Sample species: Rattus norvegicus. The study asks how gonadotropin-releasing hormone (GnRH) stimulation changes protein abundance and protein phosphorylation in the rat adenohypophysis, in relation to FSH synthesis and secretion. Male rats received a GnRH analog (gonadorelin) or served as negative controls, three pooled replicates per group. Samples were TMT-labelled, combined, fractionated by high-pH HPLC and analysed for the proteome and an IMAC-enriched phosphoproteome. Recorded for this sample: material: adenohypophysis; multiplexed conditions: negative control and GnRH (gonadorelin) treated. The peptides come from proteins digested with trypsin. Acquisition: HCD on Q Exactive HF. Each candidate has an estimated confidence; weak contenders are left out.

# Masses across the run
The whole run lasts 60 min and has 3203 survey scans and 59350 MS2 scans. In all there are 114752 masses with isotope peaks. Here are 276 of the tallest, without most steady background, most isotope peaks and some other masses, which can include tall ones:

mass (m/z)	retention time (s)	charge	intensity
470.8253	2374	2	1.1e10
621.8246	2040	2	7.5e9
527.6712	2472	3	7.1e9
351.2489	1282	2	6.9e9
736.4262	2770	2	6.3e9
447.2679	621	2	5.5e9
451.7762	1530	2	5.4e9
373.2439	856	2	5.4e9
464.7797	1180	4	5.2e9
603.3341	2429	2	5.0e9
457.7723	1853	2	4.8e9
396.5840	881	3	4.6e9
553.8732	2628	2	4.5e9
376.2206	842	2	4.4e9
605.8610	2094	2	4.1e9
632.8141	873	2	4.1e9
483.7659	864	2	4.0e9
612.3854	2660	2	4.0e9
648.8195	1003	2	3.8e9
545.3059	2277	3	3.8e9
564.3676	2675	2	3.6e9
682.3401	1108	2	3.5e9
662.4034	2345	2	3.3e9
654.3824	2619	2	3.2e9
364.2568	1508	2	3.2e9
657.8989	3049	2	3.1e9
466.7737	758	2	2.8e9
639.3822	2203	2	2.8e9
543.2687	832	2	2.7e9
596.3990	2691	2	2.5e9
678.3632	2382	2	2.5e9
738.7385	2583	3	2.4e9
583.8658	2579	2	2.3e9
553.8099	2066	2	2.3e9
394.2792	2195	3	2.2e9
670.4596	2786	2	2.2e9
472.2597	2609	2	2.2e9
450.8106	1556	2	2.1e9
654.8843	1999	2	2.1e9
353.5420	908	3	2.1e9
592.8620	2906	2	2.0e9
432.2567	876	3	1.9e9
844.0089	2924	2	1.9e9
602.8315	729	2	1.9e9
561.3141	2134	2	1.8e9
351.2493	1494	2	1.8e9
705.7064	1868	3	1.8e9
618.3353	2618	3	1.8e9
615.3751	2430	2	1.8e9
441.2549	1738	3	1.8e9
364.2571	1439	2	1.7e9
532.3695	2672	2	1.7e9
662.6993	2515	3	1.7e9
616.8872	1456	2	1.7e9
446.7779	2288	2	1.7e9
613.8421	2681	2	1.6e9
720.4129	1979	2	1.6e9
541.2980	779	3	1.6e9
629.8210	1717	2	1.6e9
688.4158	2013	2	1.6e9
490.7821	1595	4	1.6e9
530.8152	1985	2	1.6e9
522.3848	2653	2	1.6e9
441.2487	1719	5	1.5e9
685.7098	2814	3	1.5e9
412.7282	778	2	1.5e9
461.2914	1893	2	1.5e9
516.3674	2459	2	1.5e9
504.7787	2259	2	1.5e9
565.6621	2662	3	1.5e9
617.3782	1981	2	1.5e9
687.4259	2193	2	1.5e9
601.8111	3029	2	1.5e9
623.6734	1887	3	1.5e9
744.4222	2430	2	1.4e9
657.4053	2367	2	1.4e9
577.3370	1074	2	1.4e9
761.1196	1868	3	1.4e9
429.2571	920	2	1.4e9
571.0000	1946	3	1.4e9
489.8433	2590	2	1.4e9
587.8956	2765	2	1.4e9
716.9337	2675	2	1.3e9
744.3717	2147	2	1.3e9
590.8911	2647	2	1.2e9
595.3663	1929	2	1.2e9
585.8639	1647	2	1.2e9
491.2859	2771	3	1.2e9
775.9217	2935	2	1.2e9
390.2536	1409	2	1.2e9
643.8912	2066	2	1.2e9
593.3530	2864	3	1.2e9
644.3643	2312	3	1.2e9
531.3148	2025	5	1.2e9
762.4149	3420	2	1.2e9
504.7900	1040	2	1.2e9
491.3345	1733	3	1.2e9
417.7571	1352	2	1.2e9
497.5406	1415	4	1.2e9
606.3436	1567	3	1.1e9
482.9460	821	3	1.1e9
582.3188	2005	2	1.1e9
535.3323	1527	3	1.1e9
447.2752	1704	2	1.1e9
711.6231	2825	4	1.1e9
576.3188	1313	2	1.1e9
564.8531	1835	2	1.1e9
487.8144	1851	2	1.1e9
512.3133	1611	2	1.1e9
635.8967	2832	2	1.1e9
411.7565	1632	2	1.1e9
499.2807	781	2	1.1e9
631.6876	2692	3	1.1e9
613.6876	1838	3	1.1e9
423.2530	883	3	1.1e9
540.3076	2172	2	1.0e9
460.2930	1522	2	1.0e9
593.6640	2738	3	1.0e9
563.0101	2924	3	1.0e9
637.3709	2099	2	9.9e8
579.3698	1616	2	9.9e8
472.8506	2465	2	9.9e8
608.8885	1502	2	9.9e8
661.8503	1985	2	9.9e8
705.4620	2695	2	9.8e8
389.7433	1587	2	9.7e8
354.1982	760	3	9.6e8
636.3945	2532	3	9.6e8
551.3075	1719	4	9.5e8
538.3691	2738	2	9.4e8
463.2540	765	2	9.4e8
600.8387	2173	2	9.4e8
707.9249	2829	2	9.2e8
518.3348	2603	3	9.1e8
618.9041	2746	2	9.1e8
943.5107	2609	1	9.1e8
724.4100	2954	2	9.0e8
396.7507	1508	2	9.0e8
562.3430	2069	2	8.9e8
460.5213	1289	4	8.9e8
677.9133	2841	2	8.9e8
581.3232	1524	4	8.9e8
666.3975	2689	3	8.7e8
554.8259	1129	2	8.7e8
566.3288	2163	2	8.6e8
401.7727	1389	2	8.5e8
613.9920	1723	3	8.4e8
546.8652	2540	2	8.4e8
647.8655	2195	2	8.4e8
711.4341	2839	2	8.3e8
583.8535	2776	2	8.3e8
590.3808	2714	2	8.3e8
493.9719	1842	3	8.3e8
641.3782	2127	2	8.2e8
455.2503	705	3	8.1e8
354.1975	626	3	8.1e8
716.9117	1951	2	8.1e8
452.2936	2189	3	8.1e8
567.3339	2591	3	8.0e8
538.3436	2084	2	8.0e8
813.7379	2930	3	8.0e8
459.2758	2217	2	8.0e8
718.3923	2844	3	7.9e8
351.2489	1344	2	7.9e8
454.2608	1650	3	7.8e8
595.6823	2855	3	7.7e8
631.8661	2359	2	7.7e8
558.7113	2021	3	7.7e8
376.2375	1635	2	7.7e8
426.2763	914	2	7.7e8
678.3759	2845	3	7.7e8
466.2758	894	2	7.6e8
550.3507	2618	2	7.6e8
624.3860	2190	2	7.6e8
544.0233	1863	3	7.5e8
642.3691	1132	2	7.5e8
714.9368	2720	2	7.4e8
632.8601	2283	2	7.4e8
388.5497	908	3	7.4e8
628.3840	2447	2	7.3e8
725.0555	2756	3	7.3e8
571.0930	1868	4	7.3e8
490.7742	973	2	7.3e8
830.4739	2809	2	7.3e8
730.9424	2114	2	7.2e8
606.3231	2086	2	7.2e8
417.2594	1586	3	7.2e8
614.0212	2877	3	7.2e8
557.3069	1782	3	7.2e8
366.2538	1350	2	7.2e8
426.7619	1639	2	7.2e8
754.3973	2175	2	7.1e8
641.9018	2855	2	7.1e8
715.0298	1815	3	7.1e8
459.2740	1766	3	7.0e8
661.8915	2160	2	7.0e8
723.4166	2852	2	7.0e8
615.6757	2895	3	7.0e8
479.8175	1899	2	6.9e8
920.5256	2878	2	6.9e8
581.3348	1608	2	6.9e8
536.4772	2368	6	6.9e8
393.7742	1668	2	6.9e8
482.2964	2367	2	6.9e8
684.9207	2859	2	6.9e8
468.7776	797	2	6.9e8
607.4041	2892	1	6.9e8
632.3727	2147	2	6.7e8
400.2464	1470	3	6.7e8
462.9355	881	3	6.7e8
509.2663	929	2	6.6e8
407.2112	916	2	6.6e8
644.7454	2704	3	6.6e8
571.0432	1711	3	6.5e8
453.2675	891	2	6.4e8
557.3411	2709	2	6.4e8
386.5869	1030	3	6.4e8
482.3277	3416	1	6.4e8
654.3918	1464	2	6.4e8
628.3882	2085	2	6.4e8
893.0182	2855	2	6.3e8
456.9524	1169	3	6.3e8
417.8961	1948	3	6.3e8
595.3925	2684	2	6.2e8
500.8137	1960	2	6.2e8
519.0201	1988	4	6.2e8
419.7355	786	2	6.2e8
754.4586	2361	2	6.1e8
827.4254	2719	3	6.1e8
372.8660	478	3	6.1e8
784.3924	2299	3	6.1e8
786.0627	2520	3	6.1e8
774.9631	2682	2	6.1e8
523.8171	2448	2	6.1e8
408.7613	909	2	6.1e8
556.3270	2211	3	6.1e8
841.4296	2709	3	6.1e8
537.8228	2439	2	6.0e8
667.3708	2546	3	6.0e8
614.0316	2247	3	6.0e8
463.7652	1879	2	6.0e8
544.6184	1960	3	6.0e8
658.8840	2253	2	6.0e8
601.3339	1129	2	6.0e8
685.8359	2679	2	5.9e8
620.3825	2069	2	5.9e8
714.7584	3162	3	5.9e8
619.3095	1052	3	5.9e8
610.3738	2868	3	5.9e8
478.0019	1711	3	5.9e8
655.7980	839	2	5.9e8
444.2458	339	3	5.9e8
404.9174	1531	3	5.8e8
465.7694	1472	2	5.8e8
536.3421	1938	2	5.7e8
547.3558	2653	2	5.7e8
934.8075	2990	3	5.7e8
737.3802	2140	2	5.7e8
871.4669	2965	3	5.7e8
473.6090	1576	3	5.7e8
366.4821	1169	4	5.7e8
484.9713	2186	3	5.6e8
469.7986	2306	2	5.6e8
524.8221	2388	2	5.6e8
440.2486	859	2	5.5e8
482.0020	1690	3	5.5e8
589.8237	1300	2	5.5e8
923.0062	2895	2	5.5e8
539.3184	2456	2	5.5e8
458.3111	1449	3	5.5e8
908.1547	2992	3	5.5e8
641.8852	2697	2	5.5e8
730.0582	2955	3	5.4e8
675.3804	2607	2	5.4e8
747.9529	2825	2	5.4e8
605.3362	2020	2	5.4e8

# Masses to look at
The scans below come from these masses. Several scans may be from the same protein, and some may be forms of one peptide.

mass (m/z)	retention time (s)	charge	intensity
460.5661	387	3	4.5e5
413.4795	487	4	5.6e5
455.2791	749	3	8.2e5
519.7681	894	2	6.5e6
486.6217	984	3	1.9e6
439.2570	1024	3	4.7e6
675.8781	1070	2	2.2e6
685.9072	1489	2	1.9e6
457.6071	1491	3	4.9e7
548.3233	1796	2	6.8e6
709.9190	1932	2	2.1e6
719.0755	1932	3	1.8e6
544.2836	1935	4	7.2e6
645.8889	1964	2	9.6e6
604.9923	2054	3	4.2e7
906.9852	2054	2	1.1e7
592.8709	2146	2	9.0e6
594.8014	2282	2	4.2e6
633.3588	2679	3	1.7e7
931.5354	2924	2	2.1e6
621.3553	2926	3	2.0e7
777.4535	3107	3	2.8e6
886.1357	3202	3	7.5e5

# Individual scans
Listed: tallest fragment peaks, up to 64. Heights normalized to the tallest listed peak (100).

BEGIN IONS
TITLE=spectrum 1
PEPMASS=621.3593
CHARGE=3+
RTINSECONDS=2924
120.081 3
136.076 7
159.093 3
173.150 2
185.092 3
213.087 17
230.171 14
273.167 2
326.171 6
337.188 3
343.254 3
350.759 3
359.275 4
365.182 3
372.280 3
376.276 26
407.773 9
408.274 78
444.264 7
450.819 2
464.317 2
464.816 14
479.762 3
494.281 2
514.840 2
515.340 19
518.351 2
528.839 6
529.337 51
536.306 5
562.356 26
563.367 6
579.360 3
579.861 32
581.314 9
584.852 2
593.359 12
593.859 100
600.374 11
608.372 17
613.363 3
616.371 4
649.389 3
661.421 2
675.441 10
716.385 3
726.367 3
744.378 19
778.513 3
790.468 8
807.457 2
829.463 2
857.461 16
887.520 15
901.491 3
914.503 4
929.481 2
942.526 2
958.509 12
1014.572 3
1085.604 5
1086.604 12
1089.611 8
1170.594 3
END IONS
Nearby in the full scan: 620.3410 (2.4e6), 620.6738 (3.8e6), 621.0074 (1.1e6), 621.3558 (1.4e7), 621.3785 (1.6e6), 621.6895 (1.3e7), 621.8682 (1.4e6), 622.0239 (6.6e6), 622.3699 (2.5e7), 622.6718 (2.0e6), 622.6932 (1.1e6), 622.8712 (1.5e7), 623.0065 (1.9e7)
First choice: [+229.1629]-WLSPTQLSALC[+57.0215]K[+229.1629] 0.90
From: E3 ubiquitin-protein ligase RNF14 (Rnf14, A6J3G1)
Interpreted peaks: {"y1": 376.276, "y2": 536.306, "y3": 649.389, "y5": 807.457, "b2": 529.337, "b3": 616.371, "b6": 942.526, "imm W": 159.093, "intact tag": 230.171}

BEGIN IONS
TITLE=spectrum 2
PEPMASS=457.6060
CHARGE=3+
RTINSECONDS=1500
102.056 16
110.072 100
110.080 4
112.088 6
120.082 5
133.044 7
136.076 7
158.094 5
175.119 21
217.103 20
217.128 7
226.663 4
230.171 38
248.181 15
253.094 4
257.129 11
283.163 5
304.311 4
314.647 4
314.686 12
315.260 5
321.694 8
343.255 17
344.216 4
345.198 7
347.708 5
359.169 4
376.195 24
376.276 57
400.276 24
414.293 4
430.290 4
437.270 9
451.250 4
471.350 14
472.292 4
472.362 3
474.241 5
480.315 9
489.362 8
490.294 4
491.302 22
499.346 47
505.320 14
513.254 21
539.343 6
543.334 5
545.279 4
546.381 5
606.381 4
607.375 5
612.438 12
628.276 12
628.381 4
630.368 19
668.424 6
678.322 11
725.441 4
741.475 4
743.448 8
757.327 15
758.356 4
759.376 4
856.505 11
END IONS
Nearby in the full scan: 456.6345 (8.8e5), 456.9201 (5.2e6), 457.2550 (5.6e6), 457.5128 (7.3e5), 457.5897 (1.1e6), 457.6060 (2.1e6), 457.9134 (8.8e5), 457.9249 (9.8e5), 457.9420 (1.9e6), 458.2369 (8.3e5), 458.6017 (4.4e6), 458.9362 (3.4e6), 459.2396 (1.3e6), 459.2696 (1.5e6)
First choice: [+229.1629]-ELASLHDK[+229.1629] 0.90
From: Syntaxin 16 (Stx16, D3Z9R7)
Interpreted peaks: {"y1": 376.276, "y2": 491.302, "y3^2": 314.686, "b2": 472.292, "b3": 543.334, "b4": 630.368, "b5": 743.448, "b5-H2O": 725.441, "imm E": 102.056, "imm H": 110.072, "intact tag": 230.171}
Another precursor seems to contribute: [+229.1629]-LGVIEDHSNR (3+, m/z 456.92): y1 175.119, y3 376.195, b2 400.276, b3 499.346, y4 513.254, y5 628.276, b5 741.475, y6 757.327

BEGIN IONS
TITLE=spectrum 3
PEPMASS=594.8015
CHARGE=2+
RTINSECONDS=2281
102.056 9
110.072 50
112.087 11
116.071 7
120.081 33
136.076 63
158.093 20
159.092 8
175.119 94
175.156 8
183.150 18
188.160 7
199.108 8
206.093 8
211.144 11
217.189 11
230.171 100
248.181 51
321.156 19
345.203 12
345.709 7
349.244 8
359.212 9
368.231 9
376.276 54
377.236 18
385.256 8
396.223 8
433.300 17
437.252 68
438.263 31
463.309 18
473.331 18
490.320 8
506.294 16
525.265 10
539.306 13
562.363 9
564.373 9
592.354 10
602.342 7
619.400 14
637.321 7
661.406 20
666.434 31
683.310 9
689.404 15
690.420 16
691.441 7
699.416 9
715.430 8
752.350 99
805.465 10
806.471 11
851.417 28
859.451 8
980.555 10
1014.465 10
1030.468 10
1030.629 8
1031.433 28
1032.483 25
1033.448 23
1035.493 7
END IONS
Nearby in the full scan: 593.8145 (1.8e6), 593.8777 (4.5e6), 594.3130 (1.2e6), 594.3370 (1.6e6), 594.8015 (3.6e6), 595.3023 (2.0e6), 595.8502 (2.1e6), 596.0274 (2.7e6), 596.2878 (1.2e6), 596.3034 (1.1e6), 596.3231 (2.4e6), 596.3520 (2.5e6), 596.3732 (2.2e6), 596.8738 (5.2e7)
First choice: [+229.1629]-FEMDVYR 0.98
From: FAT atypical cadherin 1 (Fat1, A0A8I6AQL3)
Interpreted peaks: {"y1": 175.119, "y3": 437.252, "y5": 683.310, "b1": 377.236, "b3": 637.321, "b4": 752.350, "b5": 851.417, "b6": 1014.465, "y1-NH3": 158.093, "y2-NH3": 321.156, "a1": 349.244, "imm E": 102.056, "imm R-NH3": 112.087, "imm F": 120.081, "imm Y": 136.076, "intact tag": 230.171}

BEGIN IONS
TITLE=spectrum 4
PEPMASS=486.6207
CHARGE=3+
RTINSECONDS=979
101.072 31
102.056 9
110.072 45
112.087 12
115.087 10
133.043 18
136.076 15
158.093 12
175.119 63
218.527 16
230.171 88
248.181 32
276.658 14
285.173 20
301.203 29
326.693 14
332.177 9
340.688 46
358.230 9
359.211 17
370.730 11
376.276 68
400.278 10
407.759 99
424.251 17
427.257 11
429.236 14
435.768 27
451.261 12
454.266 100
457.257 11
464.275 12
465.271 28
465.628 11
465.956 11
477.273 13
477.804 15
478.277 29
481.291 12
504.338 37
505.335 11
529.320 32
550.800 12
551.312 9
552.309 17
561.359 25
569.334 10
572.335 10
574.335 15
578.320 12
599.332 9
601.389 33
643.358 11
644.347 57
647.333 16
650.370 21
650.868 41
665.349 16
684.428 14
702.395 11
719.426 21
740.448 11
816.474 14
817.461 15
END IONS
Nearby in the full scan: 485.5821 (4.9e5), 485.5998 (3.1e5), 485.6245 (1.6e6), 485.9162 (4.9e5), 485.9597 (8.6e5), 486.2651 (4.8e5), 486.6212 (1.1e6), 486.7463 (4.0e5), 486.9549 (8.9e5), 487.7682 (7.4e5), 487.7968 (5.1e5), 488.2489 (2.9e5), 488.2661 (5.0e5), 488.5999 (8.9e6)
First choice: [+229.1629]-AIDN[+0.9840]GRPQK[+229.1629] 0.98
From: FAT atypical cadherin 1 (Fat1, A0A8I6AQL3)
Interpreted peaks: {"y1": 376.276, "y2": 504.338, "y3": 601.389, "y5^2": 407.759, "y6^2": 465.271, "b1": 301.203, "b3": 529.320, "b4": 644.347, "b6^2": 429.236, "y4-NH3": 740.448, "y4-NH3^2": 370.730, "imm Q": 101.072, "imm R-NH3": 112.087, "intact tag": 230.171}

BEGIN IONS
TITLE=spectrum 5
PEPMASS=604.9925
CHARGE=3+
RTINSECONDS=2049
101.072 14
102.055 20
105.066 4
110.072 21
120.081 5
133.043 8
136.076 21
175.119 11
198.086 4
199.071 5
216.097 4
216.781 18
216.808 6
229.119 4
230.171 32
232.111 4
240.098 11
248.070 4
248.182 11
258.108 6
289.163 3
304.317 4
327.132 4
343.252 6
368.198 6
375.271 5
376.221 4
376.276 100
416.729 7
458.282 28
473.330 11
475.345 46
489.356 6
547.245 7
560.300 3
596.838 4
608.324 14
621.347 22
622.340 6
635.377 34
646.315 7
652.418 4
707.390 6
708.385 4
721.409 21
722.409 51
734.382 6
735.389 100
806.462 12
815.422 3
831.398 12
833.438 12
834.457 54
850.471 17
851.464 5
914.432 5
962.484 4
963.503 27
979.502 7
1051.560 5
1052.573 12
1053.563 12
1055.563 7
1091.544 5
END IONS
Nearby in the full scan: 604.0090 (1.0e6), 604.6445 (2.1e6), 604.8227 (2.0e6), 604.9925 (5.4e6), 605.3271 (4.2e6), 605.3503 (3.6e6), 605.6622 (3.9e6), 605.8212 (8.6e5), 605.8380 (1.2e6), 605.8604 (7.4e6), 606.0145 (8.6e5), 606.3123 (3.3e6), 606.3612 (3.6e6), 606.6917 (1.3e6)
First choice: [+229.1629]-IDYNVEQSC[+57.0215]VK[+229.1629] 0.99
From: Syntaxin 16 (Stx16, D3Z9R7)
Interpreted peaks: {"y1": 376.276, "y2": 475.345, "y3": 635.377, "y4": 722.409, "y5": 850.471, "y6": 979.502, "b1": 343.252, "b2": 458.282, "b3": 621.347, "b4": 735.389, "b5": 834.457, "b6": 963.503, "y5-NH3": 833.438, "y5-H2O^2": 416.729, "y6-NH3": 962.484, "a4": 707.390, "a5": 806.462, "QS-H2O internal": 198.086, "QS internal": 216.097, "VE internal": 229.119, "EQ-H2O internal": 240.098, "SC[+57.0215] internal": 248.070, "EQ internal": 258.108, "imm Q": 101.072, "imm E": 102.055, "imm C(cam)": 133.043, "imm Y": 136.076, "intact tag": 230.171}

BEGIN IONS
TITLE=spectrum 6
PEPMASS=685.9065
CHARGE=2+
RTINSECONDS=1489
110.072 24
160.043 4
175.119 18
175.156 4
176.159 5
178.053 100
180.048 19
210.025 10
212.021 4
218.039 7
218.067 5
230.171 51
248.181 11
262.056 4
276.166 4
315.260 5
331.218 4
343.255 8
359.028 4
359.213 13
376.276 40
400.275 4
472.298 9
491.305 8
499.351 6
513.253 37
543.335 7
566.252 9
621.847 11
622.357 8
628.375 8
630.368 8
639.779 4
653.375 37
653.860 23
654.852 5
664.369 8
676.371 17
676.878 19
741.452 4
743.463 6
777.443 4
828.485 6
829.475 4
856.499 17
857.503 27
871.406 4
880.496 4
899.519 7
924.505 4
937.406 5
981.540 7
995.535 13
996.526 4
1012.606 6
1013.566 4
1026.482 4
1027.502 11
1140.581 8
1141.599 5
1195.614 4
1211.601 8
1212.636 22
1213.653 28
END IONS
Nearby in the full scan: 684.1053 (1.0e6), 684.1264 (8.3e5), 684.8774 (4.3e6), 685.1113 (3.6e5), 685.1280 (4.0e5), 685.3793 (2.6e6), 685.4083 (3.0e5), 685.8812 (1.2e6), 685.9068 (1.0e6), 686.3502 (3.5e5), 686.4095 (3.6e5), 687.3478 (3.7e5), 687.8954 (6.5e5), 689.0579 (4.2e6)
The same neutral mass as scan 2, at another charge and at about the same time. Shared peaks include scan 2's b2, b3, b4, b5, y1 and y2.
First choice: [+229.1629]-ELASLHDK[+229.1629] 0.99
From: Syntaxin 16 (Stx16, D3Z9R7)
Interpreted peaks: {"y1": 376.276, "y2": 491.305, "y4": 741.452, "y5": 828.485, "y6": 899.519, "y7": 1012.606, "b1": 359.213, "b2": 472.298, "b3": 543.335, "b4": 630.368, "b5": 743.463, "b6": 880.496, "b7": 995.535, "a1": 331.218, "imm H": 110.072, "intact tag": 230.171}

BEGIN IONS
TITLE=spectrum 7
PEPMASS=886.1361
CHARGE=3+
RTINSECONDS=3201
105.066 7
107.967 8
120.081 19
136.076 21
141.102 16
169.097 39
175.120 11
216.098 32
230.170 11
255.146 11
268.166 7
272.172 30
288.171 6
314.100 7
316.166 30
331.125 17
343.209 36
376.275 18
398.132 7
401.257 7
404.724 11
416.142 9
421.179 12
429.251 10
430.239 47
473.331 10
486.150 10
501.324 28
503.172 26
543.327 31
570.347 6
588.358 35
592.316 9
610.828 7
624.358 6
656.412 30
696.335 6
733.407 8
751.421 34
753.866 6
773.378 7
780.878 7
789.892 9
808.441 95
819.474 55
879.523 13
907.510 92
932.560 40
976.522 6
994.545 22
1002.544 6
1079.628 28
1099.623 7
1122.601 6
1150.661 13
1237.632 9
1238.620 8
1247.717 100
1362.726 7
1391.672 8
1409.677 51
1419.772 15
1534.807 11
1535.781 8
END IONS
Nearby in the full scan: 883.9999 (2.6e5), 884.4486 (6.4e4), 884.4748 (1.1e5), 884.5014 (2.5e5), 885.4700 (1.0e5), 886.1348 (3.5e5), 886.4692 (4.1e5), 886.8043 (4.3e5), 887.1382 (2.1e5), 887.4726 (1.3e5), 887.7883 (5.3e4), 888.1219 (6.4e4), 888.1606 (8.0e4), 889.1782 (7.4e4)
First choice: [+229.1629]-SLASYGVSQDGDPAFLYLLSAPR 0.99
From: Sharpin (Sharpin, Q9EQL9)
Interpreted peaks: {"y1": 175.120, "y2": 272.172, "y3": 343.209, "y4": 430.239, "y5": 543.327, "y6": 656.412, "y7": 819.474, "y8": 932.560, "y9": 1079.628, "y10": 1150.661, "y11": 1247.717, "y11^2": 624.358, "y13": 1419.772, "y14": 1534.807, "b3": 501.324, "b4": 588.358, "b5": 751.421, "b6": 808.441, "b7": 907.510, "b8": 994.545, "b9": 1122.601, "b10": 1237.632, "b12": 1409.677, "y2-NH3": 255.146, "b4-H2O": 570.347, "b5-H2O": 733.407, "b8-H2O": 976.522, "b12-H2O": 1391.672, "a3": 473.331, "PA-CO internal": 141.102, "PA internal": 169.097, "SQ internal": 216.098, "PAF internal": 316.166, "SQD internal": 331.125, "QDGD internal": 416.142, "PAFL internal": 429.251, "PAFLY internal": 592.316, "imm F": 120.081, "imm Y": 136.076, "intact tag": 230.170}

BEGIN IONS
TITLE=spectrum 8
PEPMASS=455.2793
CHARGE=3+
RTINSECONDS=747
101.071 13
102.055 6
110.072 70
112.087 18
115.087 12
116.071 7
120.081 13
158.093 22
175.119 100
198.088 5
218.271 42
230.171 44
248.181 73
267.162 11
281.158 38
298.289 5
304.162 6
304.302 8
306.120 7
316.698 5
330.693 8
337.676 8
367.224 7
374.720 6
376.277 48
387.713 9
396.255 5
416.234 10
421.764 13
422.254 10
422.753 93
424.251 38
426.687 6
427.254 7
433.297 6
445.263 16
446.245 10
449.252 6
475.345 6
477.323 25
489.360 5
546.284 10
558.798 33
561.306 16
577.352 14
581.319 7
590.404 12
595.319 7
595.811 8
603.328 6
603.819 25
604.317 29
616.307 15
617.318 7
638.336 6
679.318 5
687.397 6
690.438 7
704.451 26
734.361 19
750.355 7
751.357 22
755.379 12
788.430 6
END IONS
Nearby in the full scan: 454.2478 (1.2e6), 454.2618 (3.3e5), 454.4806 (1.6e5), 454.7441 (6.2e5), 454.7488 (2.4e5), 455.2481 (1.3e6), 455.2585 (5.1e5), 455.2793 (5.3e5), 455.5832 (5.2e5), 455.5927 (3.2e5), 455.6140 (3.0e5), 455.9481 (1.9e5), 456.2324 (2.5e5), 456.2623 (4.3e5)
First choice: [+229.1629]-GHHVNITK[+229.1629] 0.99
From: Unc-80 homolog, NALCN channel complex subunit (Unc80, D3ZXX3)
Interpreted peaks: {"y1": 376.277, "y2": 477.323, "y3": 590.404, "y4": 704.451, "b2": 424.251, "b3": 561.306, "b3^2": 281.158, "b4^2": 330.693, "b5^2": 387.713, "a2": 396.255, "imm H": 110.072, "intact tag": 230.171}

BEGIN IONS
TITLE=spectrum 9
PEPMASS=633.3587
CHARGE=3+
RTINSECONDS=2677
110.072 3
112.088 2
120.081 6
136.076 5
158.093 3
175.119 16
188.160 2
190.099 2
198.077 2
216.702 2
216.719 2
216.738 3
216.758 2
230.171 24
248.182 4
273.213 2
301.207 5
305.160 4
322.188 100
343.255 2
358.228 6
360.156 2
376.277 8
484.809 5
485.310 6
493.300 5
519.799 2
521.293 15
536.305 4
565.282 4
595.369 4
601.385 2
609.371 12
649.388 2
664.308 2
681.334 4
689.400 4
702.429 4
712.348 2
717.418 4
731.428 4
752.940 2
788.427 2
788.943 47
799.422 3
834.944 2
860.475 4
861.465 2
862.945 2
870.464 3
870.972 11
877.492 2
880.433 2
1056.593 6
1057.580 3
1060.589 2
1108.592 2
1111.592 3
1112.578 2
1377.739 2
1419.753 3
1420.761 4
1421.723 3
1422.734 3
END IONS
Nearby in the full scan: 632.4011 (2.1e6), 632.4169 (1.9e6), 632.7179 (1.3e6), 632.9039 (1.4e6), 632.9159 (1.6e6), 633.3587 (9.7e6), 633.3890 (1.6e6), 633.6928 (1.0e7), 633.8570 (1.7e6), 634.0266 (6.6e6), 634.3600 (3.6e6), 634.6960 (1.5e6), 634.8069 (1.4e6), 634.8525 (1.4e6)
First choice: [+229.1629]-AGYPLEK[+229.1629]PFDFR 0.99
From: Sphingosine-1-phosphate lyase 1 (Sgpl1, Q8CHN6)
Interpreted peaks: {"y1": 175.119, "y2": 322.188, "y5": 681.334, "y6^2": 519.799, "y9^2": 689.400, "y11^2": 799.422, "b1": 301.207, "b2": 358.228, "b3": 521.293, "b5": 731.428, "b6": 860.475, "b7^2": 609.371, "b10^2": 788.943, "y1-NH3": 158.093, "y2-NH3": 305.160, "y5-NH3": 664.308, "b8-NH3^2": 649.388, "a1": 273.213, "a3": 493.300, "PFD internal": 360.156, "K[+229.1629]PFD internal": 717.418, "imm R-NH3": 112.088, "imm F": 120.081, "imm Y": 136.076, "intact tag": 230.171}

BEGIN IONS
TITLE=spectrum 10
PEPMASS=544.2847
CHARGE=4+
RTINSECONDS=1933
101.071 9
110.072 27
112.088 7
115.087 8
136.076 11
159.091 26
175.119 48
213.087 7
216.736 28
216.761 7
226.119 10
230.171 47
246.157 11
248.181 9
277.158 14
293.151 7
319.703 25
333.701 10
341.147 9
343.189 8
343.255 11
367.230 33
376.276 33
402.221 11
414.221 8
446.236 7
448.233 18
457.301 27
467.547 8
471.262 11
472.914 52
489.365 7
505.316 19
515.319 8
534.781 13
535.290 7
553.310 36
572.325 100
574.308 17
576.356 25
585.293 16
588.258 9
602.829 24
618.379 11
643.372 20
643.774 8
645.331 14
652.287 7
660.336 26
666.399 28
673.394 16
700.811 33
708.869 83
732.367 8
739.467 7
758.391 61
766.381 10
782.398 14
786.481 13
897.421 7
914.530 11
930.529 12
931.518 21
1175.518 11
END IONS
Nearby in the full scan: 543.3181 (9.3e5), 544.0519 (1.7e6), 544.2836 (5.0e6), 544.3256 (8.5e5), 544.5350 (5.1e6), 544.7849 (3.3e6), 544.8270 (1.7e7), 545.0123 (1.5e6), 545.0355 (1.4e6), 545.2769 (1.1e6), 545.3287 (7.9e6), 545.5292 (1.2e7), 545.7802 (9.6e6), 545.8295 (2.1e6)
First choice: [+229.1629]-LNDADPDDK[+229.1629]FHC[+57.0215]LR 0.99
From: Serine/threonine-protein kinase PRP4 homolog (Prp4k, Q5RKH1)
Interpreted peaks: {"y1": 175.119, "y3": 448.233, "y4": 585.293, "y4^2": 293.151, "y5": 732.367, "y7^2": 602.829, "y7^3": 402.221, "y8^2": 660.336, "y9^2": 708.869, "y9^3": 472.914, "y10^2": 766.381, "b1": 343.255, "b2": 457.301, "b3": 572.325, "b5": 758.391, "DP internal": 213.087, "imm H": 110.072, "imm R-NH3": 112.088, "intact tag": 230.171}

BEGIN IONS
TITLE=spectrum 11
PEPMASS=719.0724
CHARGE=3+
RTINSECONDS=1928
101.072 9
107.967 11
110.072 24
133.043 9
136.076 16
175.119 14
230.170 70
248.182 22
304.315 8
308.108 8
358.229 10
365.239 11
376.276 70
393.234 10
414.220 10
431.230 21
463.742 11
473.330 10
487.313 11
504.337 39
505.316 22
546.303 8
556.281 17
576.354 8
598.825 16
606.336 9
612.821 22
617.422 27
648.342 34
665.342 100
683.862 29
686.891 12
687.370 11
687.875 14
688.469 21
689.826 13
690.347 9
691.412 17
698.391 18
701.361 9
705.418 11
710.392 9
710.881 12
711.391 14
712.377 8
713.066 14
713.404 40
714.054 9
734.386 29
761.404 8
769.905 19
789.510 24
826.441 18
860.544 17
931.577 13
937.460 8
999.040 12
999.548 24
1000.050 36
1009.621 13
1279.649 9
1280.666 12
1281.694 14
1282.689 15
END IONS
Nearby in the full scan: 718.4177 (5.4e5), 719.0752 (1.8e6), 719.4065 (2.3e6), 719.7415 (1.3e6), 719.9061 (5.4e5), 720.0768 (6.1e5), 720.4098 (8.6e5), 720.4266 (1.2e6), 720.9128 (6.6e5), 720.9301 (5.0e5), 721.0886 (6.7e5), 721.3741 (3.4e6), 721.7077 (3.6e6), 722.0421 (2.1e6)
First choice: [+229.1629]-C[+57.0215]RPGPEGQLAATALQK[+229.1629] 0.99
From: Rho guanine nucleotide exchange factor 1 (Arhgef1, Q9Z1I6)
Interpreted peaks: {"y1": 376.276, "y2": 504.337, "y3": 617.422, "y5": 789.510, "y6": 860.544, "y7": 931.577, "b2": 546.303, "b6^2": 463.742, "b8^2": 556.281, "b9^2": 612.821, "b10^2": 648.342, "b11^2": 683.862, "b12^2": 734.386, "b13^2": 769.905, "b14^2": 826.441, "y2-NH3": 487.313, "precursor-H2O^3": 713.066, "precursor-NH3^3": 713.404, "imm Q": 101.072, "imm C(cam)": 133.043, "intact tag": 230.170}

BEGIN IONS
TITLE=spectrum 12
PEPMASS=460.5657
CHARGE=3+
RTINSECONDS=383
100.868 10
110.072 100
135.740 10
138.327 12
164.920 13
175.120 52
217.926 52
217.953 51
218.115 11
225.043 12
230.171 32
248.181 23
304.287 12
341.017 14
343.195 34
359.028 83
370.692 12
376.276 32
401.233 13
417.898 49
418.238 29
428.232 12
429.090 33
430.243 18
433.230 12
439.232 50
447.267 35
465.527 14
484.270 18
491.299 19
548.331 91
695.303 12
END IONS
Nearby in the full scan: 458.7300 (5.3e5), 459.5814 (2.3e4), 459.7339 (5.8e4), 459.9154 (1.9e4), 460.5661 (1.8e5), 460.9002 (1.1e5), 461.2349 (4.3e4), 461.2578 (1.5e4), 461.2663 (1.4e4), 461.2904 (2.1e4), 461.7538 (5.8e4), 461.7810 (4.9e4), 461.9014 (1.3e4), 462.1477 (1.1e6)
First choice: [+229.1629]-NGM[+15.9949]M[+15.9949]HGDK[+229.1629] 0.98
From: Beta-2-glycoprotein 1 (Apoh, A6HK92)
Interpreted peaks: {"y1": 376.276, "y2": 491.299, "y3": 548.331, "y4^2": 343.195, "b2": 401.233, "b4": 695.303, "b3-CH4SO": 484.270, "precursor-CH4SO^3": 439.232, "imm H": 110.072, "intact tag": 230.171}

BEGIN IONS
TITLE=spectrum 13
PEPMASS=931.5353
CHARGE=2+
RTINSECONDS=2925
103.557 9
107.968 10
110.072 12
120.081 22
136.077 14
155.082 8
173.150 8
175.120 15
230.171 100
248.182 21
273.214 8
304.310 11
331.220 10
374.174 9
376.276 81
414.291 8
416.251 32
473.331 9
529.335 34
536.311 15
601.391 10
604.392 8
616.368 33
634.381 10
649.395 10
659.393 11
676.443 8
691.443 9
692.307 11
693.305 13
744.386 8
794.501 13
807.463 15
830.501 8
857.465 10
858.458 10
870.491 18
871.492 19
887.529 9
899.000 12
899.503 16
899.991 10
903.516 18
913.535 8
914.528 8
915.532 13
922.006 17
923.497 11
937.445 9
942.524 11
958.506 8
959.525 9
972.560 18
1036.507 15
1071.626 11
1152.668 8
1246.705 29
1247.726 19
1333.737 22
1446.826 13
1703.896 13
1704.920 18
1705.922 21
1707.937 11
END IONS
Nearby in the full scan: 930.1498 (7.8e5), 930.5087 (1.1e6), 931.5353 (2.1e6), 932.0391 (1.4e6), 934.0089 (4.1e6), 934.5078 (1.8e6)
The same neutral mass as scan 1, in a different charge state and at about the same time. Shared peaks include scan 1's b2, b3, b6, y1, y2, y3 and y5.
First choice: [+229.1629]-WLSPTQLSALC[+57.0215]K[+229.1629] 0.99
From: E3 ubiquitin-protein ligase RNF14 (Rnf14, A6J3G1)
Interpreted peaks: {"y1": 376.276, "y2": 536.311, "y3": 649.395, "y5": 807.463, "y9": 1246.705, "y10": 1333.737, "y11": 1446.826, "b1": 416.251, "b2": 529.335, "b3": 616.368, "b6": 942.524, "y6-NH3": 903.516, "a6": 914.528, "intact tag": 230.171}

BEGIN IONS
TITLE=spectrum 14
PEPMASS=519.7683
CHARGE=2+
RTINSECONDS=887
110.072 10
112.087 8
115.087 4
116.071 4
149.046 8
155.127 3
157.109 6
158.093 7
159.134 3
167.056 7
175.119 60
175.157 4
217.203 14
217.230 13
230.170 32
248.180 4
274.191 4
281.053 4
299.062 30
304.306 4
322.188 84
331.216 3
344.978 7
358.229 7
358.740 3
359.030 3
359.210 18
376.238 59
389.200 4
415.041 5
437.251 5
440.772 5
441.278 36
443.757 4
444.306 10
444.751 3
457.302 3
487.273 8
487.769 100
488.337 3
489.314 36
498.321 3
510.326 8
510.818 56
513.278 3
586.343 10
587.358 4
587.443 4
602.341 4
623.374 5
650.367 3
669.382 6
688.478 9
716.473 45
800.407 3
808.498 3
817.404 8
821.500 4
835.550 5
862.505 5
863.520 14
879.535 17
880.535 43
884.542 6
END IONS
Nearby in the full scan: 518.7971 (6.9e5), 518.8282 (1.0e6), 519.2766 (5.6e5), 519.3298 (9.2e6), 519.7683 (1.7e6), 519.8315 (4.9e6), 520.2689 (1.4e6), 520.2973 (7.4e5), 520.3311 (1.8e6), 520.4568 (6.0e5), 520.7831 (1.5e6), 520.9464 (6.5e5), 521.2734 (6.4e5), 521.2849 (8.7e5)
First choice: [+229.1629]-GAVEM[+15.9949]MR 0.25; [+229.1629]-GAVEMM[+15.9949]R 0.15; other 0.60
The site of the modification is ambiguous.
From: Serine/threonine-protein kinase PRP4 homolog (Prp4k, Q5RKH1), if the peptide is right
Interpreted peaks (top candidate): {"y1": 175.119, "b2": 358.229, "b3": 457.302, "b4": 586.343, "y1-H2O": 157.109, "y1-NH3": 158.093, "b5-CH4SO": 669.382, "precursor-CH4SO^2": 487.769, "imm R-NH3": 112.087, "intact tag": 230.170}

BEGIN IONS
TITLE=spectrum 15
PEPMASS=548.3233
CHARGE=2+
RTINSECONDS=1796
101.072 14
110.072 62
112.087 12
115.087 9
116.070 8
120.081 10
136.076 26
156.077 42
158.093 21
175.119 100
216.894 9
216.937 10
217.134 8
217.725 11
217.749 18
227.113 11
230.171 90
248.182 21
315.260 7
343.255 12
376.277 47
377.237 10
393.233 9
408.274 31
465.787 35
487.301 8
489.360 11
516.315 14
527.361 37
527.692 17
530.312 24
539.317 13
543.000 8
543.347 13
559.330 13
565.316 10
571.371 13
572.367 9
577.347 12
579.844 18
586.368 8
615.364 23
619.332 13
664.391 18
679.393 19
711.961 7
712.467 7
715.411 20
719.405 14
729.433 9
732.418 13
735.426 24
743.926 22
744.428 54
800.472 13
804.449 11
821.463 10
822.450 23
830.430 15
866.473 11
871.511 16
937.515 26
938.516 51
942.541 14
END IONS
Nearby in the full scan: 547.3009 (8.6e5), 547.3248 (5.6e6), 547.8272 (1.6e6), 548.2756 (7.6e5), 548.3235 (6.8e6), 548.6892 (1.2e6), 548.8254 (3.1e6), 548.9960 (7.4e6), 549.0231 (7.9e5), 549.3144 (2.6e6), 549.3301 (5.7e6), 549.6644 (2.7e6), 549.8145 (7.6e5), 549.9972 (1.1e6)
First choice: [+229.1629]-FTSVASVR 0.98
From: FAT atypical cadherin 1 (Fat1, A0A8I6AQL3)
Interpreted peaks: {"y1": 175.119, "y7": 719.405, "b1": 377.237, "b3": 565.316, "b4": 664.391, "b5": 735.426, "b6": 822.450, "y1-NH3": 158.093, "b6-H2O": 804.449, "precursor-H2O^2": 539.317, "imm R-NH3": 112.087, "imm F": 120.081, "intact tag": 230.171}

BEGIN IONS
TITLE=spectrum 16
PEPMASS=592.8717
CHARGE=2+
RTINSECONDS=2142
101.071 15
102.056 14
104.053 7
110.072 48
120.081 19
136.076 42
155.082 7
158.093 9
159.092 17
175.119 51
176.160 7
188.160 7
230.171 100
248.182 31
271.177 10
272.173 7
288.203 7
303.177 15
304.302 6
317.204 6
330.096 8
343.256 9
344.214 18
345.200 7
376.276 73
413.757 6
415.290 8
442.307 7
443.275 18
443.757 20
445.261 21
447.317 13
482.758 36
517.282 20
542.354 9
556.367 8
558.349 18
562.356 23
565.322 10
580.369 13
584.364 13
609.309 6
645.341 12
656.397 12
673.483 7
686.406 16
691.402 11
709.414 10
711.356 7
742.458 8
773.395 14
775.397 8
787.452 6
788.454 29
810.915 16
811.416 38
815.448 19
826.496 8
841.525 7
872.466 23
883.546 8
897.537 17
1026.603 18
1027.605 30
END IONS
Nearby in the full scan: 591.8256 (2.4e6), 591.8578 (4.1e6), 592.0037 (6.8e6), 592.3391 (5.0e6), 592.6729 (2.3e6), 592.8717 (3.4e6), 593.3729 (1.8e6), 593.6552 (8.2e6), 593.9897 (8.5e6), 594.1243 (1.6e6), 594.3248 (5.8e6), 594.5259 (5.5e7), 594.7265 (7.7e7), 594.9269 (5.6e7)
First choice: [+229.1629]-NVVNLGAIR 0.99
From: Unc-80 homolog, NALCN channel complex subunit (Unc80, D3ZXX3)
Interpreted peaks: {"y1": 175.119, "y2": 288.203, "y7": 742.458, "y8": 841.525, "b1": 344.214, "b3": 542.354, "b4": 656.397, "b6": 826.496, "b7": 897.537, "y1-NH3": 158.093, "y2-NH3": 271.177, "a2": 415.290, "precursor-NH3^2": 584.364, "intact tag": 230.171}
Another precursor seems to contribute: [+229.1629]-TADQQYMEGFK[+229.1629] (3+, m/z 592.64): y1 376.276, b3 517.282, y3 580.369, b4 645.341, y4 709.414, b5 773.395

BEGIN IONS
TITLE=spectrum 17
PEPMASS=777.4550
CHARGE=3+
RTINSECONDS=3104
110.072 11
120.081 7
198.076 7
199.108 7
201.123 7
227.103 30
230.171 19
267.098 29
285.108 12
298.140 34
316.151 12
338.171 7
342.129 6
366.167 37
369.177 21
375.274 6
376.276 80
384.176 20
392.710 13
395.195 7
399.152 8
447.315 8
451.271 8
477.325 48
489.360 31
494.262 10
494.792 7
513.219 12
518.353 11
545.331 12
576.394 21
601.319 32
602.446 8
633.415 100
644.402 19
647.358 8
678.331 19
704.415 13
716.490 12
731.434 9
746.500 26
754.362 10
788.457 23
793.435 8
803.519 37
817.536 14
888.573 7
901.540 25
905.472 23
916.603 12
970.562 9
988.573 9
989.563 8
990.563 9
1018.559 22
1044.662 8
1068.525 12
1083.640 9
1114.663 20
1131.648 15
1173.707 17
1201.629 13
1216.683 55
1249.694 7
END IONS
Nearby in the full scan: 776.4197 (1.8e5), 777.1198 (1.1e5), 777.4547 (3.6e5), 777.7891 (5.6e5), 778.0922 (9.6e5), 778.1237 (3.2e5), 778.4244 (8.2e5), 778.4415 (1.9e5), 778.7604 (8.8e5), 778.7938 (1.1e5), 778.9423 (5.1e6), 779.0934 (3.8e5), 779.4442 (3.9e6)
First choice: [+229.1629]-MALVSGISLDPEAAIGVTK[+229.1629] 0.99
From: Syntaxin 16 (Stx16, D3Z9R7)
Interpreted peaks: {"y1": 376.276, "y2": 477.325, "y3": 576.394, "y4": 633.415, "y5": 746.500, "y6": 817.536, "y7": 888.573, "y9": 1114.663, "b3": 545.331, "b4": 644.402, "b5": 731.434, "b6": 788.457, "b7": 901.540, "b8": 988.573, "b10": 1216.683, "b8-H2O": 970.562, "b9-H2O": 1083.640, "PE-CO internal": 199.108, "IS internal": 201.123, "PE internal": 227.103, "PEA internal": 298.140, "SLD internal": 316.151, "DPE internal": 342.129, "PEAA internal": 369.177, "intact tag": 230.171}

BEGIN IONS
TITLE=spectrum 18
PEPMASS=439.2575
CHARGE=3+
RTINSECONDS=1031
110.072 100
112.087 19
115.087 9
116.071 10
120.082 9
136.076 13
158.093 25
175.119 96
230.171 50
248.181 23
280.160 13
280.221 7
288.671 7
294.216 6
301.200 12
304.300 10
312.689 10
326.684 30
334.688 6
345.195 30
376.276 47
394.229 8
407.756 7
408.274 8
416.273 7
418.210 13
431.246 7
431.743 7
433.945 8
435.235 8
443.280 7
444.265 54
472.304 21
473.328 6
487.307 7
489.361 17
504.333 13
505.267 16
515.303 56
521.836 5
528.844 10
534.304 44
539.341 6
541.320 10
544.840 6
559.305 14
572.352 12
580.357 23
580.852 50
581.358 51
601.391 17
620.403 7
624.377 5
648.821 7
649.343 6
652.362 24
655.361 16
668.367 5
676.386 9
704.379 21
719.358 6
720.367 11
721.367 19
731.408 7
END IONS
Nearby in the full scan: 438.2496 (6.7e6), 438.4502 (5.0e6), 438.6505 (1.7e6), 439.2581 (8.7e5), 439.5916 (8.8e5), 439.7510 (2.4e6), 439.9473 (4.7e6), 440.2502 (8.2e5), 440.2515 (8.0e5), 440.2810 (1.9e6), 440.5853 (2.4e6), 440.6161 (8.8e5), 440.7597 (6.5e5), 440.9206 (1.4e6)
First choice: [+229.1629]-TNNHMLK[+229.1629] 0.90
From: Serine/threonine-protein kinase PRP4 homolog (Prp4k, Q5RKH1)
Interpreted peaks: {"y1": 376.276, "y2": 489.361, "y3": 620.403, "b3": 559.305, "imm H": 110.072, "intact tag": 230.171}

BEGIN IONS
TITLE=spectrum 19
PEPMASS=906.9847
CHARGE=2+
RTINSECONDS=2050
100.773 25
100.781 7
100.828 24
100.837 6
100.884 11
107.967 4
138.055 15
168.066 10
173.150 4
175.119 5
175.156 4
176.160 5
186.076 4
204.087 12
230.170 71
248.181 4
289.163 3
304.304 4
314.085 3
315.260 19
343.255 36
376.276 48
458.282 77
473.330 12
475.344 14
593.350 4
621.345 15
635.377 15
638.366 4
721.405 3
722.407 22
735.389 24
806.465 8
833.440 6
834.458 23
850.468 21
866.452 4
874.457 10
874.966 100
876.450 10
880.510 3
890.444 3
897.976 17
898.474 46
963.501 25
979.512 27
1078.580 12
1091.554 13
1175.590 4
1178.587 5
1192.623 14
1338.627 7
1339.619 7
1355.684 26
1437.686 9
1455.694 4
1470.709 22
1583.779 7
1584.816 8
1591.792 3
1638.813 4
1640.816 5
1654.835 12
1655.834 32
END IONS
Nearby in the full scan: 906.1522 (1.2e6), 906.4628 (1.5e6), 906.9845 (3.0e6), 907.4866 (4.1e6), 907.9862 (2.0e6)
The same neutral mass as scan 5, in a different charge state and at about the same time. The peaks in common include scan 5's b5, b6, y1, y2, y3, y4, y5 and y6.
First choice: [+229.1629]-IDYNVEQSC[+57.0215]VK[+229.1629] 0.99
From: Syntaxin 16 (Stx16, D3Z9R7)
Interpreted peaks: {"y1": 376.276, "y2": 475.344, "y3": 635.377, "y4": 722.407, "y5": 850.468, "y6": 979.512, "y7": 1078.580, "y8": 1192.623, "y9": 1355.684, "y10": 1470.709, "b1": 343.255, "b2": 458.282, "b3": 621.345, "b4": 735.389, "b5": 834.458, "b6": 963.501, "b7": 1091.554, "b8": 1178.587, "b9": 1338.627, "b10": 1437.686, "y5-NH3": 833.440, "y8-NH3": 1175.590, "a1": 315.260, "a3": 593.350, "a5": 806.465, "precursor-H2O^2": 897.976, "precursor-NH3^2": 898.474, "intact tag": 230.170, "b9 isotope": 1339.619}

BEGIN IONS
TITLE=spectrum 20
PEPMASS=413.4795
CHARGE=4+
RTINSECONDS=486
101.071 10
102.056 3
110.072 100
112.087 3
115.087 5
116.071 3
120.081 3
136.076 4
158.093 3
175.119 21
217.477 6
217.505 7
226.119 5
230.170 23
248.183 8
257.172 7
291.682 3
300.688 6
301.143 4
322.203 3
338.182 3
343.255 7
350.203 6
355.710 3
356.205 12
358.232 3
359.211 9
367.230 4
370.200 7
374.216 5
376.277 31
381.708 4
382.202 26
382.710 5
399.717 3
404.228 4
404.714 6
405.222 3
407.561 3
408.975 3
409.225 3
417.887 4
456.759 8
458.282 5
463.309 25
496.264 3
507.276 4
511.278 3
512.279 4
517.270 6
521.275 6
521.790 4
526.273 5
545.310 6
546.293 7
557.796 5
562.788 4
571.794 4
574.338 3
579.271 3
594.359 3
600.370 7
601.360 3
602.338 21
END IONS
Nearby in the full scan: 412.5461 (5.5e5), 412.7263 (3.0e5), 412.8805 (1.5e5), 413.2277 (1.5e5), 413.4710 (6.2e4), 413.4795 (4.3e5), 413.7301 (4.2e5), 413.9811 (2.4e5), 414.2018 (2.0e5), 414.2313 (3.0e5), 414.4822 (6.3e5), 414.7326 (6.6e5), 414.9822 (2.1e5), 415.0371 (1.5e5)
First choice: [+229.1629]-EVSGHSPQHSK[+229.1629] 0.99
From: Sharpin (Sharpin, Q9EQL9)
Interpreted peaks: {"y1": 376.277, "y2": 463.309, "y3": 600.370, "y3^2": 300.688, "y6^2": 456.759, "b1": 359.211, "b2": 458.282, "b3": 545.310, "b4": 602.338, "b5^2": 370.200, "b8^2": 526.273, "y3-H2O^2": 291.682, "y4-H2O^2": 355.710, "y4-NH3^2": 356.205, "b6-H2O^2": 404.714, "b8-H2O^2": 517.270, "a4": 574.338, "precursor-H2O^4": 408.975, "precursor-NH3^4": 409.225, "PQ internal": 226.119, "imm Q": 101.071, "imm E": 102.056, "imm H": 110.072, "intact tag": 230.170}

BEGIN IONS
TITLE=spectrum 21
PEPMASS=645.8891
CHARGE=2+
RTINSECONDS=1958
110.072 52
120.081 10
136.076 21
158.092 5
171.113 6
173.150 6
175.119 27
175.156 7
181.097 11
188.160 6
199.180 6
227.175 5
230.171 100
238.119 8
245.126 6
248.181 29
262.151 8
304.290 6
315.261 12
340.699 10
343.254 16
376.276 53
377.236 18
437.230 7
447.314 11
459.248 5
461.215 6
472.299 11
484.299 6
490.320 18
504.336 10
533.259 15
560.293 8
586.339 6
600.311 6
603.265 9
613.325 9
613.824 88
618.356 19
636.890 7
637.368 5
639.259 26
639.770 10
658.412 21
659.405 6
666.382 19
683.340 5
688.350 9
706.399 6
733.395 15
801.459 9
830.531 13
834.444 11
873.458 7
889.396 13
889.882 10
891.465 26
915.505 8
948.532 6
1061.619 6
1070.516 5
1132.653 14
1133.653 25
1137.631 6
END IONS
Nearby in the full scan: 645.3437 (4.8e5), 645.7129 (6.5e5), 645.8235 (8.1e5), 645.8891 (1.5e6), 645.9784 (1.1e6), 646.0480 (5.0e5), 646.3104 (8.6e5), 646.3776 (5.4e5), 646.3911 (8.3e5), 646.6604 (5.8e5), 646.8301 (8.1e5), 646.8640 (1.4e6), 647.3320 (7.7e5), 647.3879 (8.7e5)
First choice: [+229.1629]-LEITDNK[+229.1629] 0.90
From: Serine/threonine-protein kinase PRP4 homolog (Prp4k, Q5RKH1)
Interpreted peaks: {"y1": 376.276, "y2": 490.320, "y4": 706.399, "y6": 948.532, "b1": 343.254, "b2": 472.299, "b5": 801.459, "b6": 915.505, "a1": 315.261, "precursor-H2O^2": 636.890, "precursor-NH3^2": 637.368, "intact tag": 230.171}

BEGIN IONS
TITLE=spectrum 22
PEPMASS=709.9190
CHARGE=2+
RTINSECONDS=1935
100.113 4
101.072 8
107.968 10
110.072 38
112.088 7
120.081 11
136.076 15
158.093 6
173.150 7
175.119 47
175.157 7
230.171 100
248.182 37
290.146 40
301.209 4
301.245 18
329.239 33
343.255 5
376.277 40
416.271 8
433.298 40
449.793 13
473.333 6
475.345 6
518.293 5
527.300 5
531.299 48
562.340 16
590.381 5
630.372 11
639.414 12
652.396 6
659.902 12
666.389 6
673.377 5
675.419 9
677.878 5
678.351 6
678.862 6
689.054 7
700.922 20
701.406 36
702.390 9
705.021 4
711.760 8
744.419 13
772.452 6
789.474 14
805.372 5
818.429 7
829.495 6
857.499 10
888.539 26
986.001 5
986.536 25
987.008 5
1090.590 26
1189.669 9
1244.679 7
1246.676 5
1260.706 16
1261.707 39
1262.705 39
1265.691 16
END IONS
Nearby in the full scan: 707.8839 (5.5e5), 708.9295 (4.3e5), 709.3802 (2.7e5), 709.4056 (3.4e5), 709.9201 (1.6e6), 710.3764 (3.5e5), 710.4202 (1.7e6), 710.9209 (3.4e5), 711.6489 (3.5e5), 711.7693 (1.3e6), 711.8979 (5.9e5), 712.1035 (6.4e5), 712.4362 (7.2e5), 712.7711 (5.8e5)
First choice: [+229.1629]-VSDVNLEGK[+229.1629] 0.99
From: Unc-80 homolog, NALCN channel complex subunit (Unc80, D3ZXX3)
Interpreted peaks: {"y1": 376.277, "y2": 433.298, "y3": 562.340, "y4": 675.419, "y5": 789.474, "y6": 888.539, "y8": 1090.590, "b1": 329.239, "b2": 416.271, "b3": 531.299, "b4": 630.372, "b5": 744.419, "b6": 857.499, "b7": 986.536, "y5-NH3": 772.452, "a1": 301.245, "a6": 829.495, "precursor-H2O^2": 700.922, "precursor-NH3^2": 701.406, "intact tag": 230.171}

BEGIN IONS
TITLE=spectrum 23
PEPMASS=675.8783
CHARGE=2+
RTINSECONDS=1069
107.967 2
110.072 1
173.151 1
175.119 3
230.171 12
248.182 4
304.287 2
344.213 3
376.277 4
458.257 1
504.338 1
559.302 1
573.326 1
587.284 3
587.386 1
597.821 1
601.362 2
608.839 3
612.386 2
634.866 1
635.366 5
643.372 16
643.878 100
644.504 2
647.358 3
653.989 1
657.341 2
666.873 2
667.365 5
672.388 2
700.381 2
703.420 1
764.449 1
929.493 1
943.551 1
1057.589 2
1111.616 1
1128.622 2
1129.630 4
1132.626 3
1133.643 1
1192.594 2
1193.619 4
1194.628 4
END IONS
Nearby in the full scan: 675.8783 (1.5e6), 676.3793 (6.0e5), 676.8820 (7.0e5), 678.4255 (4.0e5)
First choice: [+229.1629]-NNELM[+15.9949]QK[+229.1629] 0.90
From: Serine/threonine-protein kinase PRP4 homolog (Prp4k, Q5RKH1)
Interpreted peaks: {"y1": 376.277, "y2": 504.338, "y4": 764.449, "b1": 344.213, "b2": 458.257, "b4": 700.381, "a3": 559.302, "a4": 672.388, "precursor-CH4SO^2": 643.878, "precursor-H2O^2": 666.873, "precursor-NH3^2": 667.365, "intact tag": 230.171}

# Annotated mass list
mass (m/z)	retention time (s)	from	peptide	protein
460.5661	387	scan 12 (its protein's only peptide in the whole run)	[+229.1629]-NGM[+15.9949]M[+15.9949]HGDK[+229.1629]	Apoh (rests on one peptide)
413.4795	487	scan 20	[+229.1629]-EVSGHSPQHSK[+229.1629]	Sharpin
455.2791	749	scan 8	[+229.1629]-GHHVNITK[+229.1629]	Unc80
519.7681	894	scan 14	[+229.1629]-GAVEM[+15.9949]MR (only a guess)	Prp4k, if the peptide is right
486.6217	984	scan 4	[+229.1629]-AIDN[+0.9840]GRPQK[+229.1629]	Fat1
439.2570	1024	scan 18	[+229.1629]-TNNHMLK[+229.1629]	Prp4k
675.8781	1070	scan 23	[+229.1629]-NNELM[+15.9949]QK[+229.1629]	Prp4k
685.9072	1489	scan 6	[+229.1629]-ELASLHDK[+229.1629]	Stx16
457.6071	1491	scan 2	[+229.1629]-ELASLHDK[+229.1629]	Stx16
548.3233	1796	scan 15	[+229.1629]-FTSVASVR	Fat1
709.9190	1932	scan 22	[+229.1629]-VSDVNLEGK[+229.1629]	Unc80
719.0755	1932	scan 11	[+229.1629]-C[+57.0215]RPGPEGQLAATALQK[+229.1629]	Arhgef1
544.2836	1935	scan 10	[+229.1629]-LNDADPDDK[+229.1629]FHC[+57.0215]LR	Prp4k
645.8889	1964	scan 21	[+229.1629]-LEITDNK[+229.1629]	Prp4k
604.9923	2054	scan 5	[+229.1629]-IDYNVEQSC[+57.0215]VK[+229.1629]	Stx16
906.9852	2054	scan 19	[+229.1629]-IDYNVEQSC[+57.0215]VK[+229.1629]	Stx16
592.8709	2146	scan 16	[+229.1629]-NVVNLGAIR	Unc80
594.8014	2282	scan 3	[+229.1629]-FEMDVYR	Fat1
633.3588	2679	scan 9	[+229.1629]-AGYPLEK[+229.1629]PFDFR	Sgpl1
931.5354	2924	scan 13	[+229.1629]-WLSPTQLSALC[+57.0215]K[+229.1629]	Rnf14
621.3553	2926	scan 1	[+229.1629]-WLSPTQLSALC[+57.0215]K[+229.1629]	Rnf14
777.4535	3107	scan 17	[+229.1629]-MALVSGISLDPEAAIGVTK[+229.1629]	Stx16
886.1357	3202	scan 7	[+229.1629]-SLASYGVSQDGDPAFLYLLSAPR	Sharpin

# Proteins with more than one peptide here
- Scans 2, 5, 6, 17 and 19: 3 peptides of Syntaxin 16 (Stx16, D3Z9R7). These scans cover residues 54-72, 98-105 and 272-282 of its 326 residues.
- Scans 3, 4 and 15: 3 peptides of FAT atypical cadherin 1 (Fat1, A0A8I6AQL3). These scans cover residues 368-374, 1328-1336 and 1983-1990 of its 4644 residues.
- Scans 7 and 20: 2 peptides of Sharpin (Sharpin, Q9EQL9). These scans cover residues 279-312 of its 381 residues.
- Scans 8, 16 and 22: 3 peptides of Unc-80 homolog, NALCN channel complex subunit (Unc80, D3ZXX3). These scans cover residues 1179-1187, 1249-1256 and 1618-1626 of its 3332 residues.
- Scans 10, 18, 21 and 23: 4 peptides of Serine/threonine-protein kinase PRP4 homolog (Prp4k, Q5RKH1). These scans cover residues 172-178, 721-727, 739-752 and 893-899 of its 1007 residues. Scan 14 may belong here too.